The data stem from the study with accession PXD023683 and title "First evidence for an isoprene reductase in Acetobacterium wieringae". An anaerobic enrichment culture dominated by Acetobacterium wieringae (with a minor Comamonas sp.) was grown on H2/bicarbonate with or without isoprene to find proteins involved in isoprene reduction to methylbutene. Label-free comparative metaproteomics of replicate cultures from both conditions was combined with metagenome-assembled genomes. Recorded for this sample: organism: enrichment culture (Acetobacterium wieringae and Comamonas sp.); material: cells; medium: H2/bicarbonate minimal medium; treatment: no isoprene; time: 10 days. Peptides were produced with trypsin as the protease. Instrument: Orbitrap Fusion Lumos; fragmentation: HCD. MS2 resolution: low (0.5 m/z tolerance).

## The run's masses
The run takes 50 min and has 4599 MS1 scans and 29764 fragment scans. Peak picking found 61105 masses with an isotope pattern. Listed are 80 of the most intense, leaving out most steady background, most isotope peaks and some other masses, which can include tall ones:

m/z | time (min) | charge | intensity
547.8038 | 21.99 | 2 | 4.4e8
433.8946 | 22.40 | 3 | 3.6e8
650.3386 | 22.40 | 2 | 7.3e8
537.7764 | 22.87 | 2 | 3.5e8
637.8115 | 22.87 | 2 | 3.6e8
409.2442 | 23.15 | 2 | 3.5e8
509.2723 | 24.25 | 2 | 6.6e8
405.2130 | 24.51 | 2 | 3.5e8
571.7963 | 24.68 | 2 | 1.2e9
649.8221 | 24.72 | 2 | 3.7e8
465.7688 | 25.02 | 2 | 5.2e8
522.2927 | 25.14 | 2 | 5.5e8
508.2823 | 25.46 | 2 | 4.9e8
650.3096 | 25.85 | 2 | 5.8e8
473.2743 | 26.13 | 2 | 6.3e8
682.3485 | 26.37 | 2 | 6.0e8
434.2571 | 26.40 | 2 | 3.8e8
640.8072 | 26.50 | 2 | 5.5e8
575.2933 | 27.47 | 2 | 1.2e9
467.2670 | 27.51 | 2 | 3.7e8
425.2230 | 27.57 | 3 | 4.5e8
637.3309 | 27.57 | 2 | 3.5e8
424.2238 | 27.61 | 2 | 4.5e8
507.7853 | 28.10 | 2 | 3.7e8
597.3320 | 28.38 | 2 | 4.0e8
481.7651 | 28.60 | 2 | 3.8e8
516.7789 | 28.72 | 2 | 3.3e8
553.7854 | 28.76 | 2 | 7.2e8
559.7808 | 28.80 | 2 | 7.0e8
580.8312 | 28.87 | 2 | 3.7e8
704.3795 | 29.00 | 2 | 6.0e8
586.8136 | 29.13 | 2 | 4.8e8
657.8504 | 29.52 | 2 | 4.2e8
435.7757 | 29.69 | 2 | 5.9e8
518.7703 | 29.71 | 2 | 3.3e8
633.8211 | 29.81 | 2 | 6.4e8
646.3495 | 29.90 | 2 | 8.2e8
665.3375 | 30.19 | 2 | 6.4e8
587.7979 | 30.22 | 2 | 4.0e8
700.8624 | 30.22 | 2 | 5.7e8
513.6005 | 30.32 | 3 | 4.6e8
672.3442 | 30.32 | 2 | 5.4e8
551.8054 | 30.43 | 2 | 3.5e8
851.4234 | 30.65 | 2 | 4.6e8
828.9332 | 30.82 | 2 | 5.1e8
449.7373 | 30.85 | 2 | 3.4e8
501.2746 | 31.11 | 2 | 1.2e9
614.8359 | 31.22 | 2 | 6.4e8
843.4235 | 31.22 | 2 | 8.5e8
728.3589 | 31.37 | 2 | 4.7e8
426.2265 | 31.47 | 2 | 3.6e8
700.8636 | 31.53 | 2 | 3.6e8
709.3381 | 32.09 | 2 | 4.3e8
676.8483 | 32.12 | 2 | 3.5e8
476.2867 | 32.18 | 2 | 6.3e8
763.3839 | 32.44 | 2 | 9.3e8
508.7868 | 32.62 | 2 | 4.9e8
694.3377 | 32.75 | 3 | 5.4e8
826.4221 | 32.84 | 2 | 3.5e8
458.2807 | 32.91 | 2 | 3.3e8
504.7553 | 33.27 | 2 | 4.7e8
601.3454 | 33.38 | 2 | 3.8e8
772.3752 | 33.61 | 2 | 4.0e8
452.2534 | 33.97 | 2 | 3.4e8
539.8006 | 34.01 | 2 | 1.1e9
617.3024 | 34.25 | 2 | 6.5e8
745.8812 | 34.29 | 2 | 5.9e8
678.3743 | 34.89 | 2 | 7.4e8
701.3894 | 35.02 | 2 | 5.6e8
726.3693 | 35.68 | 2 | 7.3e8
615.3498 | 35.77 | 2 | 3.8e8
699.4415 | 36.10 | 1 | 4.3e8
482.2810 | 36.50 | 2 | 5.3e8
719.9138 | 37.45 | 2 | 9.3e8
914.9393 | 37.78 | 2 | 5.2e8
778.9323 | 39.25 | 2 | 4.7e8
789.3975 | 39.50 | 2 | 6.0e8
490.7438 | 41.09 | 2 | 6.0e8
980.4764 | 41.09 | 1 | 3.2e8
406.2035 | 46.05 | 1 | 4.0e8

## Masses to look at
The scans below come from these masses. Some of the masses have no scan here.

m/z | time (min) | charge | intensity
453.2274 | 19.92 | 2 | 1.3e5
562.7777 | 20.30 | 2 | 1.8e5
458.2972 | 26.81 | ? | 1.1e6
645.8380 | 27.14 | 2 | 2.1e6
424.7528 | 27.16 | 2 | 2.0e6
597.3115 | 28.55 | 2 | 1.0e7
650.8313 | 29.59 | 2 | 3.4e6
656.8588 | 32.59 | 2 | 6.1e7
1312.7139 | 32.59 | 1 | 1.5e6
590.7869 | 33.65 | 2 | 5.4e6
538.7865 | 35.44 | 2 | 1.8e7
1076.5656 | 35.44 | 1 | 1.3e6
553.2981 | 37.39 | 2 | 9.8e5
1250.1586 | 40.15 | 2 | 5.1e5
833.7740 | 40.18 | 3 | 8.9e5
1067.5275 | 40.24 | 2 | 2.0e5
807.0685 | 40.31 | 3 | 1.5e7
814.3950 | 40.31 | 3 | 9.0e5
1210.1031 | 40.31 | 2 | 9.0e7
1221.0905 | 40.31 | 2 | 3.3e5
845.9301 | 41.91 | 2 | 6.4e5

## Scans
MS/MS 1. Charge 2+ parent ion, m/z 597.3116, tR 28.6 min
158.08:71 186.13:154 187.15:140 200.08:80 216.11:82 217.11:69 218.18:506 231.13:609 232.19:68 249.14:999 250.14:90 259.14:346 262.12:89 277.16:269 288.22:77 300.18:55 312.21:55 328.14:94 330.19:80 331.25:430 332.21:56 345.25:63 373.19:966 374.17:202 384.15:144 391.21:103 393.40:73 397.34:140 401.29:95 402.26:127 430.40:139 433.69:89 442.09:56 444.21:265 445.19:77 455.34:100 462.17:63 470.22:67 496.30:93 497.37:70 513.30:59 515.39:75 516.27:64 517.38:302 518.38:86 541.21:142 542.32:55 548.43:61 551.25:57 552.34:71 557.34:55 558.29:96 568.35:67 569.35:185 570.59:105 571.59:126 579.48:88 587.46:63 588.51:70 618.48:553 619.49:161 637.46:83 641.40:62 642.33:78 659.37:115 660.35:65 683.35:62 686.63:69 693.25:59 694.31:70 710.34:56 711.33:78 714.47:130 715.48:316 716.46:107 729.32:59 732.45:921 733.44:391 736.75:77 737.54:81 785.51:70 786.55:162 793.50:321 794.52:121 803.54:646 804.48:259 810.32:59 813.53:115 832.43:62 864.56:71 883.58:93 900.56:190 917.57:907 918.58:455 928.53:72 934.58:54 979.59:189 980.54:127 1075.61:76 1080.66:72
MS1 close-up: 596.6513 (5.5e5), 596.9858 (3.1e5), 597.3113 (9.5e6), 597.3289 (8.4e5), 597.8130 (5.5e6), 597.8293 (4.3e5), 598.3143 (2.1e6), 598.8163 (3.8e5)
Peaks accounted for:
218.18	y2+ +AK
331.25	y3+ +I
430.40	y4+ +V
517.38	y5+ +S
618.48	y6+ +T
732.45	y7+ +N
803.54	y8+ +A
402.26	y8++
917.57	y9+ +N
277.16	b2+ +EF
391.21	b3+ +N
462.17	b4+ +A
200.08	y2-H2O+
714.47	y7-H2O+
715.48	y7-NH3+
785.51	y8-H2O+
900.56	y9-NH3+
373.19	b3-H2O+
444.21	b4-H2O+
558.29	b5-H2O+
659.37	b6-H2O+
249.14	a2+
259.14	b2-H2O+ or y5++
518.38	y5+ 13C
619.49	y6+ 13C
716.46	y7-NH3+ 13C
733.44	y7+ 13C
804.48	y8+ 13C
918.58	y9+ 13C
Proposed peptides: {"EFNANTSVIAK": 0.99}

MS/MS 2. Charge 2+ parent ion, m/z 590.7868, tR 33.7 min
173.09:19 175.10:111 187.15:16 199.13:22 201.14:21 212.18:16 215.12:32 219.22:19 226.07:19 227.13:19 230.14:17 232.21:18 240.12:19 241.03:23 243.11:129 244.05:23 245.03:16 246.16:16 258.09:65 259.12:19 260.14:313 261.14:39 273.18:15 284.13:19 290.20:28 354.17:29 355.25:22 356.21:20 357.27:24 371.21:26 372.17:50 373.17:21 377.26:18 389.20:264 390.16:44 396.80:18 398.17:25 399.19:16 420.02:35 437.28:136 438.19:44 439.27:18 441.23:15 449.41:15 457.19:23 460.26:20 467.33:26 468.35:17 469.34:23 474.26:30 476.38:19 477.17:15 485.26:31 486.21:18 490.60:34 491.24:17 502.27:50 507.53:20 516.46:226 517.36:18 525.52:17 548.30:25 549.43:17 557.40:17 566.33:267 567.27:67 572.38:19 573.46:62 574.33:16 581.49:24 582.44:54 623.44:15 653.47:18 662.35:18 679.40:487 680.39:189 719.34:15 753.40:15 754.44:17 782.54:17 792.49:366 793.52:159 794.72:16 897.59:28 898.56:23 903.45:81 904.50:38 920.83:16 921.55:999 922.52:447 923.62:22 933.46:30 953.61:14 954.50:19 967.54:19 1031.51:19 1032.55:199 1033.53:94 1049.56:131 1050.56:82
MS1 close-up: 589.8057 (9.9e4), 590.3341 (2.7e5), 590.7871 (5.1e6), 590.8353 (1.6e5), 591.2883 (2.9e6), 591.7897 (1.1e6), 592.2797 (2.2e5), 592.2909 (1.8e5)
Peaks accounted for:
175.10	y1+ +R
290.20	y2+ +D
437.28	y3+ +F
566.33	y4+ +E
679.40	y5+ +I
792.49	y6+ +I
921.55	y7+ +E
1049.56	y8+ +Q
260.14	b2+ +MQ
389.20	b3+ +E
502.27	b4+ +I
548.30	y4-H2O+
903.45	y7-H2O+
1032.55	y8-NH3+
516.46	y8-H2O++
243.11	b2-NH3+
371.21	b3-H2O+
372.17	b3-NH3+
485.26	b4-NH3+
474.26	a4+
390.16	b3+ 13C
438.19	y3+ 13C
567.27	y4+ 13C
680.39	y5+ 13C
793.52	y6+ 13C
922.52	y7+ 13C
1033.53	y8-NH3+ 13C
1050.56	y8+ 13C
Proposed peptides: {"MQEIIEFDR": 0.99}

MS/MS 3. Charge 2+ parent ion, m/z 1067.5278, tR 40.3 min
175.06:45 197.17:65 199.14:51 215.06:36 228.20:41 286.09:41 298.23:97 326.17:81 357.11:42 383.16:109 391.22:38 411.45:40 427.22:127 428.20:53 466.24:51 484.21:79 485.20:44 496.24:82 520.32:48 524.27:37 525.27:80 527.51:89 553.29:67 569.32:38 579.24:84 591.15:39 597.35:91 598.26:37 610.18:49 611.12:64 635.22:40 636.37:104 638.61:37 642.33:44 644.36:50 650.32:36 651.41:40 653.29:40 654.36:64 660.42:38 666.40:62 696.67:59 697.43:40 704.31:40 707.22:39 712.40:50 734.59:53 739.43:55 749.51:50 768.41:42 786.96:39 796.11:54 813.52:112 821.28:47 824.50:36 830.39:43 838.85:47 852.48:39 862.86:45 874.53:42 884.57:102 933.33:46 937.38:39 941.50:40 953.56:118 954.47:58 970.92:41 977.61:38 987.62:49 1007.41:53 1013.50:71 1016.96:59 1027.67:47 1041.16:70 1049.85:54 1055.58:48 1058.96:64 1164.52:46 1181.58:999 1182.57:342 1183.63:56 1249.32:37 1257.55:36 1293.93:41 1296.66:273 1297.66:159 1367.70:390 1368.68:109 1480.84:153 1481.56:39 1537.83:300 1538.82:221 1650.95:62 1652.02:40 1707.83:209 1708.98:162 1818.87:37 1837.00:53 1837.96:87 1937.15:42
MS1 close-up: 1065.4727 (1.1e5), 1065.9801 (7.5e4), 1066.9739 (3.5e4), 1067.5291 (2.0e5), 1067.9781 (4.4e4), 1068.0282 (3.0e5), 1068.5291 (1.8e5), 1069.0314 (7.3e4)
Peaks accounted for:
175.06	y1+ +R
391.22	y3+ +TD
666.40	y5+ +QF
813.52	y6+ +F
884.57	y7+ +A
1013.50	y8+ +E
1181.58	y10+ +PA
1296.66	y11+ +D
1367.70	y12+ +A
1480.84	y13+ +L
1537.83	y14+ +G
1650.95	y15+ +L
1707.83	y16+ +G
1837.00	y17+ +E
199.14	b2+ +TP
298.23	b3+ +V
427.22	b4+ +E
484.21	b5+ +G
597.35	b6+ +L
654.36	b7+ +G
953.56	b10+ +LAD
520.32	y4-H2O+
1164.52	y10-NH3+
1818.87	y17-H2O+
466.24	b5-H2O+
579.24	b6-H2O+
636.37	b7-H2O+
749.51	b8-H2O+
569.32	a6+
739.43	a8+
598.26	b6+ 13C
954.47	b10+ 13C
1182.57	y10+ 13C
1297.66	y11+ 13C
1368.68	y12+ 13C
1538.82	y14+ 13C
1652.02	y15+ 13C
1708.98	y16+ 13C
Proposed peptides: {"TPVEGLGLADPAEAFQFTDR": 0.99}

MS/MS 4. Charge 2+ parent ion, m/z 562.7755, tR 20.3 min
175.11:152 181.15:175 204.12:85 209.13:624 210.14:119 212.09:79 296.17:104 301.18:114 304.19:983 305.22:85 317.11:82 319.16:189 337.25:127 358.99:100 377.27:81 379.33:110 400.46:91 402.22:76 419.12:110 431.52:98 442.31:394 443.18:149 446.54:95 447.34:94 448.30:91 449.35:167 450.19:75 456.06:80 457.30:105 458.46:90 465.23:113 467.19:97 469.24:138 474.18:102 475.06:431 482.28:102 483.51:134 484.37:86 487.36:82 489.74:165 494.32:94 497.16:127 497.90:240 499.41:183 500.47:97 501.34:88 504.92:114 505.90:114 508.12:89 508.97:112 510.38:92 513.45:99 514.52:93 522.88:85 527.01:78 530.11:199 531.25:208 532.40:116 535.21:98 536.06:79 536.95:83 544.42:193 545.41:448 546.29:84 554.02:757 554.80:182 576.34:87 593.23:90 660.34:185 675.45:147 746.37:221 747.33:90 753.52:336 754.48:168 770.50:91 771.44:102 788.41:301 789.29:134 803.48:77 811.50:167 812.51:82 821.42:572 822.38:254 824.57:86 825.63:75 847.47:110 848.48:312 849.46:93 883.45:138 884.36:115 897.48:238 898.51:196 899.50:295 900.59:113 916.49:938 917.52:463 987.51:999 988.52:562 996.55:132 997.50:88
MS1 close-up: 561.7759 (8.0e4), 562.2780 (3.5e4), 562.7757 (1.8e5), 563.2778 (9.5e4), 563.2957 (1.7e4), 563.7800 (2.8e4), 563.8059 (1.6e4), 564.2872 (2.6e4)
Peaks accounted for:
175.11	y1+ +R
304.19	y2+ +E
419.12	y3+ +D
660.34	y5+ +QL
788.41	y6+ +Q
916.49	y7+ +Q
987.51	y8+ +A
209.13	b2+ +HA
337.25	b3+ +Q
465.23	b4+ +Q
593.23	b5+ +Q
821.42	b7+ +LD
402.22	y3-NH3+
899.50	y7-NH3+
319.16	b3-H2O+
803.48	b7-H2O+
181.15	a2+
554.02	p-H2O++
789.29	y6+ 13C
822.38	b7+ 13C
900.59	y7-NH3+ 13C
917.52	y7+ 13C
988.52	y8+ 13C
Proposed peptides: {"HAQQQLDER": 0.99}

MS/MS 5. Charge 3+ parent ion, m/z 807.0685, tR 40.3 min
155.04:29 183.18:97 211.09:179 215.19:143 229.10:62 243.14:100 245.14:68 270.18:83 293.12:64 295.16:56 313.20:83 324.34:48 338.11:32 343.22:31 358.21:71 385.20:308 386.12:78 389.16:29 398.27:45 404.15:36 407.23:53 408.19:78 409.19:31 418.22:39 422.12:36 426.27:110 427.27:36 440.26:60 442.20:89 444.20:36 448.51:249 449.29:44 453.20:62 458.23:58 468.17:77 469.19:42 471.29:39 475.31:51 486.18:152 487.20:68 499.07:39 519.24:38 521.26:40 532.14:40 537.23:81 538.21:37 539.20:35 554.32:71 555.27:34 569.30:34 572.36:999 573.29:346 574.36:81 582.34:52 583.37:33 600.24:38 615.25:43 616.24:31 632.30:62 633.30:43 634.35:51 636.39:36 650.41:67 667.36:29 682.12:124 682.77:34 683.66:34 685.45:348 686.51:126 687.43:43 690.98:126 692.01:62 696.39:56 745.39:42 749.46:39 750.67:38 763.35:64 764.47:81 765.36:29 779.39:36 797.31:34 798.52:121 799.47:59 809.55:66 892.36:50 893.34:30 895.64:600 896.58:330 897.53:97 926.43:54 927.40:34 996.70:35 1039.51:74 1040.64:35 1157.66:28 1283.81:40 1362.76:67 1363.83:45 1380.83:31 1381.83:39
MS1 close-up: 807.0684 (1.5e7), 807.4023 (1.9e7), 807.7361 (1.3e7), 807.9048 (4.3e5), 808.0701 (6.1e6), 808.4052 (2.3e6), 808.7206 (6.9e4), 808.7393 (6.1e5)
Peaks accounted for:
418.22	y4+
475.31	y5+ +G
572.36	y6+ +P
685.45	y7+ +I
798.52	y8+ +I
895.64	y9+ +P
448.51	y9++
996.70	y10+ +T
1283.81	y13+ +GDD
1380.83	y14+ +P
690.98	y14++
764.47	y15++ +F
243.14	b2+ +EL
471.29	b4+ +LD
600.24	b5+ +E
763.35	b6+ +Y
892.36	b7+ +E
1039.51	b8+ +F
313.20	y3-H2O+
458.23	y5-NH3+
554.32	y6-H2O+
682.12	y14-H2O++
453.20	b4-H2O+
745.39	b6-H2O+
215.19	a2+
555.27	y6-H2O+ 13C
573.29	y6+ 13C
686.51	y7+ 13C
799.47	y8+ 13C
893.34	b7+ 13C
896.58	y9+ 13C
1040.64	b8+ 13C
Proposed peptides: {"ELLDEYEFPGDDTPIIPGSALK": 0.99}

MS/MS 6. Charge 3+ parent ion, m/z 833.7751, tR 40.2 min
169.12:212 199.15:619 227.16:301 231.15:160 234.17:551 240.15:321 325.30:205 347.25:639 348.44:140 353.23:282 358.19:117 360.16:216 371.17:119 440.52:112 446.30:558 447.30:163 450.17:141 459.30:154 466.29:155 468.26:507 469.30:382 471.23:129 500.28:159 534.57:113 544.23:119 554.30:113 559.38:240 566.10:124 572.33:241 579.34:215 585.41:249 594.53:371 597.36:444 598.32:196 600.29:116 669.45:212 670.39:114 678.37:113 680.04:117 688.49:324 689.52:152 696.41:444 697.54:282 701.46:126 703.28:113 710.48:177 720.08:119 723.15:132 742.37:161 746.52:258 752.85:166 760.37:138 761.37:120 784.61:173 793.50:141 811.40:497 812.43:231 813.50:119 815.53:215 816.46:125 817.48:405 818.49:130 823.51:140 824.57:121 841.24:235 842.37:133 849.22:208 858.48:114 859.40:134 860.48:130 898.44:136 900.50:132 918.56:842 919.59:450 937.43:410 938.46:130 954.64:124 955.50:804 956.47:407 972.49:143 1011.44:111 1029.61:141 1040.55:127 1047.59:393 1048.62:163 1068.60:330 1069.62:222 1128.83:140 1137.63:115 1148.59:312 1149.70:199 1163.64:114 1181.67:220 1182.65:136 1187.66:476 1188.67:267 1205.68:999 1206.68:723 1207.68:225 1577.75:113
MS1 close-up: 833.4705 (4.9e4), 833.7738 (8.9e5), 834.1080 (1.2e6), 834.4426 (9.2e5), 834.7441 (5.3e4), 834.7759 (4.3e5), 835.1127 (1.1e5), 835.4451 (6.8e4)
Peaks accounted for:
234.17	y2+ +SK
347.25	y3+ +I
446.30	y4+ +V
559.38	y5+ +I
688.49	y6+ +E
817.48	y7+ +E
918.56	y8+ +T
1047.59	y9+ +E
1148.59	y10+ +T
1205.68	y11+ +G
1577.75	y15+
227.16	b2+ +LI
466.29	b5+ +PAA
579.34	b6+ +L
823.51	b8+ +DE
1181.67	b12+
900.50	y8-H2O+
1029.61	y9-H2O+
1187.66	y11-H2O+
1163.64	b12-H2O+
199.15	a2+
447.30	y4+ 13C
689.52	y6+ 13C
818.49	y7+ 13C
919.59	y8+ 13C
1048.62	y9+ 13C
1149.70	y10+ 13C
1182.65	b12+ 13C
1206.68	y11+ 13C
Proposed peptides: {"LIPAALDEVDSGIGTETEEIVISK": 0.99}

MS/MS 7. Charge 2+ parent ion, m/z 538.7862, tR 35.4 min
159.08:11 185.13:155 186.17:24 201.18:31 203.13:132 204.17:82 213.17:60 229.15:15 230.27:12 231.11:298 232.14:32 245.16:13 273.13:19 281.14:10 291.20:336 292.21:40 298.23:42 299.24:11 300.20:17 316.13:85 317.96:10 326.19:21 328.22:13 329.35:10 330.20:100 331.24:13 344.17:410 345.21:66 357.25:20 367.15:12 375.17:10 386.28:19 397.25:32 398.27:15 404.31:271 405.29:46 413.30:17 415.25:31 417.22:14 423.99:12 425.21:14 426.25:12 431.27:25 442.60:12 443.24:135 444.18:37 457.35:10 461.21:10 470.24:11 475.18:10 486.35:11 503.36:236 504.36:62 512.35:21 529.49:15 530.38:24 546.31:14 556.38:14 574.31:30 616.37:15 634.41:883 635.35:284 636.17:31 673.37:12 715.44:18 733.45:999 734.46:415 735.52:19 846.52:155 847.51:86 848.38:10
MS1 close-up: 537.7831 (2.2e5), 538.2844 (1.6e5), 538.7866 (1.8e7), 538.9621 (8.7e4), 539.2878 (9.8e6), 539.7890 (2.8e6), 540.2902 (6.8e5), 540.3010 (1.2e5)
Peaks accounted for:
204.17	y2+ +GK
291.20	y3+ +S
404.31	y4+ +I
503.36	y5+ +V
634.41	y6+ +M
733.45	y7+ +V
846.52	y8+ +I
231.11	b2+ +DD
344.17	b3+ +I
443.24	b4+ +V
574.31	b5+ +M
213.17	b2-H2O+
326.19	b3-H2O+
203.13	a2+
316.13	a3+
415.25	a4+
405.29	y4+ 13C
444.18	b4+ 13C
504.36	y5+ 13C
635.35	y6+ 13C
734.46	y7+ 13C
847.51	y8+ 13C
Proposed peptides: {"DDIVMVISGK": 0.99}

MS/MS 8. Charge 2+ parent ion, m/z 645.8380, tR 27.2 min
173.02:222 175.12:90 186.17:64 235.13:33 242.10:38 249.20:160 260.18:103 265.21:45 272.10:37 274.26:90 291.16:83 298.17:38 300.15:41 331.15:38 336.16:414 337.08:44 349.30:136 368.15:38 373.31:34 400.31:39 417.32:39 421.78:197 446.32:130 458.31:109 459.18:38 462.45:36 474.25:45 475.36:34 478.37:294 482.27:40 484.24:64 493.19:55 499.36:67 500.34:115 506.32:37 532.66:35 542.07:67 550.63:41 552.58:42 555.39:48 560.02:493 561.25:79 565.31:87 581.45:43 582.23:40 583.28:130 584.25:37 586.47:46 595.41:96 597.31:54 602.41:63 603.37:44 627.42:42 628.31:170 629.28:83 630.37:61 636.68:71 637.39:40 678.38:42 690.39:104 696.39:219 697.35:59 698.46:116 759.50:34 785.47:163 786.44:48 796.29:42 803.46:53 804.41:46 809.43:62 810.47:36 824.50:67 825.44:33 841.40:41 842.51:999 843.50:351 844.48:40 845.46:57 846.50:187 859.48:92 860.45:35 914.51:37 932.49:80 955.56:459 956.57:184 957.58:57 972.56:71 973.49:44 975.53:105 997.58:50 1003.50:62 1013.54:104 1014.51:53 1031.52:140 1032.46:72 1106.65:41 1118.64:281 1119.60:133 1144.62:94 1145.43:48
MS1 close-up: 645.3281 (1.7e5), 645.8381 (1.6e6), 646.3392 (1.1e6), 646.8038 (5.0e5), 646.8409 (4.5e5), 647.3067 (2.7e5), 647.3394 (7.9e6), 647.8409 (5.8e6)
Peaks accounted for:
260.18	y2+ +IK
446.32	y4+ +SV
698.46	y6+ +HD
785.47	y7+ +S
842.51	y8+ +G
421.78	y8++
955.56	y9+ +L
1118.64	y10+ +Y
560.02	y10++
595.41	y11++ +A
173.02	b2+ +TA
336.16	b3+ +Y
506.32	b5+ +LG
845.46	b8+ +SHD
932.49	b9+ +S
1031.52	b10+ +V
1144.62	b11+ +I
824.50	y8-H2O+
914.51	b9-H2O+
1013.54	b10-H2O+
565.31	a6+
1003.50	a10+
478.37	y9++ or a5+
786.44	y7+ 13C
843.50	y8+ 13C
956.57	y9+ 13C
1014.51	b10-H2O+ 13C
1032.46	b10+ 13C
1119.60	y10+ 13C
1145.43	b11+ 13C
Proposed peptides: {"TAYLGSHDSVIK": 0.99}

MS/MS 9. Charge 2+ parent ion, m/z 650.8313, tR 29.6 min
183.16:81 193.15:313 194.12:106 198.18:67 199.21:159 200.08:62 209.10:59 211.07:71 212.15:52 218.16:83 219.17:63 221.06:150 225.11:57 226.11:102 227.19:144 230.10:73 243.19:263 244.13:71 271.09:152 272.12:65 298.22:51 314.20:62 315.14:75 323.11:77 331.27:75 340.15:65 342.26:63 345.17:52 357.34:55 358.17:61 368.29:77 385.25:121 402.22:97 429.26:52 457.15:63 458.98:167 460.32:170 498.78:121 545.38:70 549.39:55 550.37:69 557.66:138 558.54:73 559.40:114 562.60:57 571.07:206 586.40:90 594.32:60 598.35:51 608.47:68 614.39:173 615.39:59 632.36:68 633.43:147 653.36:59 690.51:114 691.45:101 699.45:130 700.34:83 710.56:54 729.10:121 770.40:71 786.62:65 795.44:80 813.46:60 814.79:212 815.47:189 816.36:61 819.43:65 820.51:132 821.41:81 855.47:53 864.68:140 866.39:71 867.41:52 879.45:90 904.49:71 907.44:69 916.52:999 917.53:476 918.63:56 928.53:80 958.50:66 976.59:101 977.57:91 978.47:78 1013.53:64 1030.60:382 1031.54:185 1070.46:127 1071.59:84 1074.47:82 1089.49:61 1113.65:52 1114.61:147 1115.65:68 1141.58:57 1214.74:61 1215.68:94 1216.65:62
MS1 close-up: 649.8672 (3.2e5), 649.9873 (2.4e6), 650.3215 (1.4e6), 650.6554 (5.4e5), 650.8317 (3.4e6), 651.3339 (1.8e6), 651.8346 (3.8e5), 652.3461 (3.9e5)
Peaks accounted for: nothing assigned
Proposed peptides: no reliable match

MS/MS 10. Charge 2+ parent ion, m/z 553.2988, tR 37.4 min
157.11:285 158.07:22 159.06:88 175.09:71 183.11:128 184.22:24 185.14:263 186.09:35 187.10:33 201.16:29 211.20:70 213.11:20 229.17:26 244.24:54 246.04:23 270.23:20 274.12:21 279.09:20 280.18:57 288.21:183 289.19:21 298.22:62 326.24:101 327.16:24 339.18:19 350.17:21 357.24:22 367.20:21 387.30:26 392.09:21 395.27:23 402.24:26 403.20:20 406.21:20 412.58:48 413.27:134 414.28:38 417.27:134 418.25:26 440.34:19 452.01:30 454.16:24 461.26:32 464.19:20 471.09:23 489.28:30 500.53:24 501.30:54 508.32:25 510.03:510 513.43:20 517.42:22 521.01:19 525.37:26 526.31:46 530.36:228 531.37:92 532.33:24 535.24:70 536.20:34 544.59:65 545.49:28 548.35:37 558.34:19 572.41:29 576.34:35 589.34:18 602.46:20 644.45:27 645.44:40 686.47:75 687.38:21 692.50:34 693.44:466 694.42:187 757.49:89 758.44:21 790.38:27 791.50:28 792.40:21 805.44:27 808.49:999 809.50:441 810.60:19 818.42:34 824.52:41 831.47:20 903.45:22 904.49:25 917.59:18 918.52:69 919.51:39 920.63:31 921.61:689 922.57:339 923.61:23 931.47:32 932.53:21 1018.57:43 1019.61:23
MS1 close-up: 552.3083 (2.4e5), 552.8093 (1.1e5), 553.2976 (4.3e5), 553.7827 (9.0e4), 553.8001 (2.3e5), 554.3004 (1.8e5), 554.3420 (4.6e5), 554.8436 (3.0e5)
Peaks accounted for:
175.09	y1+ +R
288.21	y2+ +I
417.27	y3+ +E
530.36	y4+ +L
693.44	y5+ +Y
808.49	y6+ +D
921.61	y7+ +L
1018.57	y8+ +P
510.03	y8++
185.14	b2+ +SP
298.22	b3+ +L
413.27	b4+ +D
576.34	b5+ +Y
818.42	b7+ +LE
931.47	b8+ +I
904.49	y7-NH3+
280.18	b3-H2O+
395.27	b4-H2O+
558.34	b5-H2O+
157.11	a2+ or y1-H2O+
414.28	b4+ 13C
418.25	y3+ 13C
531.37	y4+ 13C
694.42	y5+ 13C
809.50	y6+ 13C
922.57	y7+ 13C
932.53	b8+ 13C
1019.61	y8+ 13C
Proposed peptides: {"SPLDYLEIR": 0.99}

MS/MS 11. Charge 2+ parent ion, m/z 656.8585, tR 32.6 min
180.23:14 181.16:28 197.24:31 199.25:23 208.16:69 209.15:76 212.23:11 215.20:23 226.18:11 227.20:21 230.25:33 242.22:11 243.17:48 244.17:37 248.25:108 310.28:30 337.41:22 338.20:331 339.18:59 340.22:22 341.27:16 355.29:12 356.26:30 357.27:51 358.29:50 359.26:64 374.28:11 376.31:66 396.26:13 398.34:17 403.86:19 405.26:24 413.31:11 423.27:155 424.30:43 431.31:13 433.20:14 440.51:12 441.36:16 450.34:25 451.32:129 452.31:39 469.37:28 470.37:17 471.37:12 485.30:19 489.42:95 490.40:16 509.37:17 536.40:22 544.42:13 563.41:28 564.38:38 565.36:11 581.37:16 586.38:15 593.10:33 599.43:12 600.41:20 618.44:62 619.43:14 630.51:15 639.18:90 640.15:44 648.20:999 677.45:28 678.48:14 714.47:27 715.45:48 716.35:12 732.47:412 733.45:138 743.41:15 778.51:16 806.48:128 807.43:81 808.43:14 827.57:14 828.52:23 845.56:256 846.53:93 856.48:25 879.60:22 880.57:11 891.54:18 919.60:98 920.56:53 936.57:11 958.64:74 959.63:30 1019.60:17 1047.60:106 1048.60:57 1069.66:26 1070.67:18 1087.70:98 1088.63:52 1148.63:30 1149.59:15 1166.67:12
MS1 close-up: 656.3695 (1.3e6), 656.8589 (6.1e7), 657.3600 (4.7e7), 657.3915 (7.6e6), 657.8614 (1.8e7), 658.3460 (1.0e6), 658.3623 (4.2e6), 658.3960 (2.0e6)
Peaks accounted for:
248.25	y2+ +TK
376.31	y3+ +Q
489.42	y4+ +L
618.44	y5+ +E
732.47	y6+ +N
845.56	y7+ +I
423.27	y7++
958.64	y8+ +L
1087.70	y9+ +E
593.10	y10++ +P
230.25	y2-H2O+
359.26	y3-NH3+
600.41	y5-H2O+
714.47	y6-H2O+
715.45	y6-NH3+
828.52	y7-NH3+
1069.66	y9-H2O+
208.16	b2-H2O+
209.15	b2-NH3+
338.20	b3-NH3+
450.34	b4-H2O+
451.32	b4-NH3+
563.41	b5-H2O+
564.38	b5-NH3+
677.45	b6-H2O+
806.48	b7-H2O+
919.60	b8-H2O+
1047.60	b9-H2O+
1148.63	b10-H2O+
648.20	p-H2O++
452.31	b4-NH3+ 13C
490.40	y4+ 13C
565.36	b5-NH3+ 13C
619.43	y5+ 13C
716.35	y6-NH3+ 13C
733.45	y6+ 13C
846.53	y7+ 13C
959.63	y8+ 13C
1088.63	y9+ 13C
Proposed peptides: {"QPELINELQTK": 0.99}

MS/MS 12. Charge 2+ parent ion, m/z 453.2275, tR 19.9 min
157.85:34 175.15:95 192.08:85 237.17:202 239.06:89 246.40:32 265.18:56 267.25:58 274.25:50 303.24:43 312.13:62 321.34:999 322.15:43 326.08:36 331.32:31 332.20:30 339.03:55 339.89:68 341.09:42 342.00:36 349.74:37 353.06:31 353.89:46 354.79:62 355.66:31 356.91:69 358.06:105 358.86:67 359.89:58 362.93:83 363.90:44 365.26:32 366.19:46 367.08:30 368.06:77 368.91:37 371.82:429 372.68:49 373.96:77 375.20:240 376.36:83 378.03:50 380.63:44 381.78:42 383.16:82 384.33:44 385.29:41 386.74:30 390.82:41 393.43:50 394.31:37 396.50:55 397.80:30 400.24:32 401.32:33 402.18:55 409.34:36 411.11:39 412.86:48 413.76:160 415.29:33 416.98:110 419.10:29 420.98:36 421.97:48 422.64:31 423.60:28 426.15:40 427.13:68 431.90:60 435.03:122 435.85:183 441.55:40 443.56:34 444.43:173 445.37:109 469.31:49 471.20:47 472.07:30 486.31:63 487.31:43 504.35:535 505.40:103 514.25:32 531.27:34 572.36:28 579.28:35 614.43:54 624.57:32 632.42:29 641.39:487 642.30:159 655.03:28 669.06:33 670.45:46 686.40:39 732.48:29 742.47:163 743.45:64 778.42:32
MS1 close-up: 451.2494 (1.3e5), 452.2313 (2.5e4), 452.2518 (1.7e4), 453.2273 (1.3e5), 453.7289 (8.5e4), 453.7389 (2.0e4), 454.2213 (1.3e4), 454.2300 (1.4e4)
Peaks accounted for:
175.15	y1+ +R
274.25	y2+ +V
375.20	y3+ +T
504.35	y4+ +E
641.39	y5+ +H
321.34	y5++
742.47	y6+ +T
371.82	y6++
265.18	b2+ +YT
402.18	b3+ +H
531.27	b4+ +E
486.31	y4-H2O+
362.93	y6-H2O++
237.17	a2+
444.43	p-H2O++
376.36	y3+ 13C
505.40	y4+ 13C
642.30	y5+ 13C
743.45	y6+ 13C
Proposed peptides: {"YTHETVR": 0.99}

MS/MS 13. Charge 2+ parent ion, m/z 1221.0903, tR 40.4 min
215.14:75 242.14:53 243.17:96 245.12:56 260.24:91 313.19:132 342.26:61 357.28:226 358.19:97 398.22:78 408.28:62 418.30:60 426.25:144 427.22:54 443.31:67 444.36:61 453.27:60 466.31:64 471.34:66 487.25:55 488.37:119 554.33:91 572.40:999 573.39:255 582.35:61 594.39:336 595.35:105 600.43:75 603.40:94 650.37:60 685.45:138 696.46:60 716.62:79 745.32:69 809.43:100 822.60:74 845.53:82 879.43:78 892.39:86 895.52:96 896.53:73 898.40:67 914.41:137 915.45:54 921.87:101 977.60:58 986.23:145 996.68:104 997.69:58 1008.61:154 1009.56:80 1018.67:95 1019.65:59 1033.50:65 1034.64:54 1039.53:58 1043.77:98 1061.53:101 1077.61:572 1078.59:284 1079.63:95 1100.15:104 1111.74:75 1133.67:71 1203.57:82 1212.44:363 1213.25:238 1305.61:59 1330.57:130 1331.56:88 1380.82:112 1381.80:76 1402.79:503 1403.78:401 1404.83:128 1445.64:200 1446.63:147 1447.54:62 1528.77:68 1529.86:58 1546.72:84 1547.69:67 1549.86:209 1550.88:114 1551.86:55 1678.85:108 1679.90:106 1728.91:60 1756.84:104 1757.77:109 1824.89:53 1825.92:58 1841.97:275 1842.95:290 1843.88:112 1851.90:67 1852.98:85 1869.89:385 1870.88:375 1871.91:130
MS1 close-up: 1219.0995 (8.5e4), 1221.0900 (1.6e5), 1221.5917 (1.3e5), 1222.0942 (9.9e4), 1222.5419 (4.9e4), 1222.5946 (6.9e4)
Relative to scan 5, the neutral mass is about 21.98 Da heavier. Shared peaks include that scan's b5+, b7+, b8+, y4+, y6+, y7+, y9+ and y10+. Moved by the same mass: scan 5's y13+ to 1305.61, y14+ to 1402.79.
Peaks accounted for:
260.24	y2+ +LK
418.30	y4+ +SA
572.40	y6+ +PG
685.45	y7+ +I
895.52	y9+ +PI
996.68	y10+ +T
1111.74	y11+ +D
1305.61	y13+ +GD[+21.9819]
1402.79	y14+ +P
1549.86	y15+ +F
1678.85	y16+ +E
1841.97	y17+ +Y
986.23	y18++ +E
1043.77	y19++ +D
1100.15	y20++ +L
243.17	b2+ +EL
471.34	b4+ +LD
600.43	b5+ +E
892.39	b7+ +YE
1039.53	b8+ +F
1330.57	b11+ +PGD[+21.9819]
1445.64	b12+ +D
1546.72	b13+ +T
1756.84	b15+ +PI
1869.89	b16+ +I
313.19	y3-H2O+
554.33	y6-H2O+
1824.89	y17-NH3+
453.27	b4-H2O+
582.35	b5-H2O+
745.32	b6-H2O+
1528.77	b13-H2O+
1851.90	b16-H2O+
215.14	a2+
443.31	a4+
1728.91	a15+
1212.44	p-H2O++
573.39	y6+ 13C
997.69	y10+ 13C
1331.56	b11+ 13C
1403.78	y14+ 13C
1446.63	b12+ 13C
1529.86	b13-H2O+ 13C
1547.69	b13+ 13C
1550.88	y15+ 13C
1679.90	y16+ 13C
1757.77	b15+ 13C
1825.92	y17-NH3+ 13C
1842.95	y17+ 13C
1852.98	b16-H2O+ 13C
1870.88	b16+ 13C
Proposed peptides: {"ELLDEYEFPGDDTPIIPGSALK, carrying a sodium ion in place of a proton (+21.982 Da) at an undetermined site": 0.90}

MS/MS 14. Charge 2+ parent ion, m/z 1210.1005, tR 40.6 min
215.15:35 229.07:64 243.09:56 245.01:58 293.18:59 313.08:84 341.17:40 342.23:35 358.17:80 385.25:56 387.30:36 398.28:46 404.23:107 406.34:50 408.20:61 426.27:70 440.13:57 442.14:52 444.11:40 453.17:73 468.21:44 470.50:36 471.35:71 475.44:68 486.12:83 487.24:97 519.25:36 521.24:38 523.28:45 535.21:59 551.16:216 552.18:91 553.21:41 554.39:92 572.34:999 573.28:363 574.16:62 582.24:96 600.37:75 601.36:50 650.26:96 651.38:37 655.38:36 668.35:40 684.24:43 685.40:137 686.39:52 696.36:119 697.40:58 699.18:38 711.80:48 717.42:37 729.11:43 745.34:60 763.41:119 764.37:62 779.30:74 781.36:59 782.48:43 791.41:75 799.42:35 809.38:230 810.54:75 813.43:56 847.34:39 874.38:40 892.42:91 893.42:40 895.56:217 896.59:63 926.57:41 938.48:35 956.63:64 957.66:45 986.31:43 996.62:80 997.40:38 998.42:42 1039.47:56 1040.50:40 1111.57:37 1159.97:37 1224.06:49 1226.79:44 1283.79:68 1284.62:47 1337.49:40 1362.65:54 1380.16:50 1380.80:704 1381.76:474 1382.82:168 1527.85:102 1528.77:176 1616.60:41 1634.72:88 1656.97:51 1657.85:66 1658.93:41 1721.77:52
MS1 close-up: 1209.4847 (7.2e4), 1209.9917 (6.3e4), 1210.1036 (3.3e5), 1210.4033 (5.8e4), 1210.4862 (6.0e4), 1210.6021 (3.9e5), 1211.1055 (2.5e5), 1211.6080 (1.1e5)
Same neutral mass as scan 5, at another charge and at about the same time. Shared peaks include that scan's b8+, y5+, y6+, y7+, y9+, y10+, y13+ and y14+.
Peaks accounted for:
475.44	y5+
572.34	y6+ +P
685.40	y7+ +I
895.56	y9+ +PI
996.62	y10+ +T
1111.57	y11+ +D
1226.79	y12+ +D
1283.79	y13+ +G
1380.80	y14+ +P
1527.85	y15+ +F
1656.97	y16+ +E
471.35	b4+
600.37	b5+ +E
763.41	b6+ +Y
892.42	b7+ +E
1039.47	b8+ +F
554.39	y6-H2O+
668.35	y7-NH3+
1362.65	y14-H2O+
453.17	b4-H2O+
582.24	b5-H2O+
745.34	b6-H2O+
874.38	b7-H2O+
215.15	a2+
573.28	y6+ 13C
686.39	y7+ 13C
764.37	b6+ 13C
893.42	b7+ 13C
896.59	y9+ 13C
1040.50	b8+ 13C
1284.62	y13+ 13C
1381.76	y14+ 13C
Proposed peptides: {"ELLDEYEFPGDDTPIIPGSALK": 0.98}

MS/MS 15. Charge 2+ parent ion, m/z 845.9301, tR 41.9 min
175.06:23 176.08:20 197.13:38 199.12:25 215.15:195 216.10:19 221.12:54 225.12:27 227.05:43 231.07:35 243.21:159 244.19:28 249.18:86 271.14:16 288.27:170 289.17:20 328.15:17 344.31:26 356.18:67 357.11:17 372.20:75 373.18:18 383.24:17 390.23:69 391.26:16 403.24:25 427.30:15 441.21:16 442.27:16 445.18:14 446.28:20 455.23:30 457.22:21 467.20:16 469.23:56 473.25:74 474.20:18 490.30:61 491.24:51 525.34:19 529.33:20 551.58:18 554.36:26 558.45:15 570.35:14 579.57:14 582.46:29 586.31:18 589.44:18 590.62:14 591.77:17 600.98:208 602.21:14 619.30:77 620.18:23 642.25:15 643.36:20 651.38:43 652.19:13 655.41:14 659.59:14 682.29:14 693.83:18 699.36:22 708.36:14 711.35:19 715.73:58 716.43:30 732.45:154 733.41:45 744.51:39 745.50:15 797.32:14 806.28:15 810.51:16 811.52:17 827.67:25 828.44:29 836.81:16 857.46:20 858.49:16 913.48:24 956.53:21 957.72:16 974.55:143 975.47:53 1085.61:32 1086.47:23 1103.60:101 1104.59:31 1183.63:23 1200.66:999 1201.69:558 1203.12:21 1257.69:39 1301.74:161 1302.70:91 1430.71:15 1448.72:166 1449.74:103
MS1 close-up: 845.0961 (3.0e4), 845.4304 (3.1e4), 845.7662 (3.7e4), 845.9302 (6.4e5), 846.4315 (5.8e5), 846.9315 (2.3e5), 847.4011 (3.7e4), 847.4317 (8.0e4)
Peaks accounted for:
175.06	y1+ +R
288.27	y2+ +L
403.24	y3+ +D
490.30	y4+ +S
619.30	y5+ +E
732.45	y6+ +L
974.55	y8+ +EI
1103.60	y9+ +E
1200.66	y10+ +P
600.98	y10++
1301.74	y11+ +T
651.38	y11++
1448.72	y12+ +F
243.21	b2+ +EI
390.23	b3+ +F
491.24	b4+ +T
956.53	y8-H2O+
1085.61	y9-H2O+
225.12	b2-H2O+
372.20	b3-H2O+
699.36	b6-H2O+
215.15	a2+
373.18	b3-H2O+ 13C
391.26	b3+ 13C
620.18	y5+ 13C
733.41	y6+ 13C
957.72	y8-H2O+ 13C
975.47	y8+ 13C
1086.47	y9-H2O+ 13C
1104.59	y9+ 13C
1302.70	y11+ 13C
1449.74	y12+ 13C
Proposed peptides: {"EIFTPEEILESDLR": 0.99}

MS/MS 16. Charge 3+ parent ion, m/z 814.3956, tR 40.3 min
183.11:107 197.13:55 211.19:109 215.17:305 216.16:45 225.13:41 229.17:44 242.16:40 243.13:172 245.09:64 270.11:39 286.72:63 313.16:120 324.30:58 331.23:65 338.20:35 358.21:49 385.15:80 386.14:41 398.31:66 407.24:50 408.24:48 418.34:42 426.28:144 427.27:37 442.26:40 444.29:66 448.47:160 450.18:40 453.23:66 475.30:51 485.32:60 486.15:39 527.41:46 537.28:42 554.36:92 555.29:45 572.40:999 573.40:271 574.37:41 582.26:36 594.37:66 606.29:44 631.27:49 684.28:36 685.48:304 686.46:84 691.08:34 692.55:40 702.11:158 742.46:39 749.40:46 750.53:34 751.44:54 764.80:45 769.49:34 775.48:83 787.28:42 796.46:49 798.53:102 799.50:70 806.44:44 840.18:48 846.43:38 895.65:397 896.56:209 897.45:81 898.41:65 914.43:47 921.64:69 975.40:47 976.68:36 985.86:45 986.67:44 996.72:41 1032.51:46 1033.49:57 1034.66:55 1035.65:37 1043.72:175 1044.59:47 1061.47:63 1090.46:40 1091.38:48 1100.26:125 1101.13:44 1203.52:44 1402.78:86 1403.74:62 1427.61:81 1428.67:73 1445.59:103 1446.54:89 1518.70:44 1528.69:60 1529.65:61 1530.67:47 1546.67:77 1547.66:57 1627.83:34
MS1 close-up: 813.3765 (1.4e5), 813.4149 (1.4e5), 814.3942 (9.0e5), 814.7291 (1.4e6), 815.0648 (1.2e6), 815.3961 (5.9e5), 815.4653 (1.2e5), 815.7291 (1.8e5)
Same neutral mass as scan 13, in a different charge state and at about the same time. A modification may sit on another residue here, which would move the fragments between the two sites. The peaks in common include scan 13's b13+, y4+, y6+, y7+, y9+, y10+, y19++ and y20++.
Peaks accounted for:
331.23	y3+ +ALK
418.34	y4+ +S
475.30	y5+ +G
572.40	y6+ +P
286.72	y6++
685.48	y7+ +I
798.53	y8+ +I
895.65	y9+ +P
448.47	y9++
996.72	y10+ +T
691.08	y14++
840.18	y16++ +E[+21.9819]F
921.64	y17++ +Y
1043.72	y19++ +DE
1100.26	y20++ +L
243.13	b2+ +EL
914.43	b7+
1061.47	b8+ +F
1445.59	b12+
1546.67	b13+ +T
313.16	y3-H2O+
554.36	y6-H2O+
225.13	b2-H2O+
338.20	b3-H2O+
453.23	b4-H2O+
1427.61	b12-H2O+
1528.69	b13-H2O+
215.17	a2+
1033.49	a8+
555.29	y6-H2O+ 13C
573.40	y6+ 13C
686.46	y7+ 13C
896.56	y9+ 13C
1428.67	b12-H2O+ 13C
1446.54	b12+ 13C
1529.65	b13-H2O+ 13C
1547.66	b13+ 13C
Proposed peptides: {"ELLDEYEFPGDDTPIIPGSALK + a sodium ion in place of a proton (+21.982 Da) (site open)": 0.90}

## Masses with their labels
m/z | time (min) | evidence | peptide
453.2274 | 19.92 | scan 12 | YTHETVR
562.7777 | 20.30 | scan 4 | HAQQQLDER
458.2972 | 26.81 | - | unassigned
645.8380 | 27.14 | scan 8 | TAYLGSHDSVIK
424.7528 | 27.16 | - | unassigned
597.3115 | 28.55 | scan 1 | EFNANTSVIAK
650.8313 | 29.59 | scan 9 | unassigned
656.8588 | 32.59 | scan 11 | QPELINELQTK
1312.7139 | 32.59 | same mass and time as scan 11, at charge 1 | QPELINELQTK
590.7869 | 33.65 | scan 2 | MQEIIEFDR
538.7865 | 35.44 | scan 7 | DDIVMVISGK
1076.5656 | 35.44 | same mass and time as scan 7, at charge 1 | DDIVMVISGK
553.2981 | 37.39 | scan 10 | SPLDYLEIR
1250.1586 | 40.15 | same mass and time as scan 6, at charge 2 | LIPAALDEVDSGIGTETEEIVISK
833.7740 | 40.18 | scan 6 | LIPAALDEVDSGIGTETEEIVISK
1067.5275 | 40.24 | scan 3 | TPVEGLGLADPAEAFQFTDR
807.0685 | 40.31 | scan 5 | ELLDEYEFPGDDTPIIPGSALK
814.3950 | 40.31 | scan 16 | ELLDEYEFPGDDTPIIPGSALK plus a sodium ion in place of a proton (+21.982 Da), site not determined
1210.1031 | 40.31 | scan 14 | ELLDEYEFPGDDTPIIPGSALK
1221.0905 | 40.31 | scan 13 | ELLDEYEFPGDDTPIIPGSALK + a sodium ion in place of a proton (+21.982 Da) (site open)
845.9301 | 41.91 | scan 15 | EIFTPEEILESDLR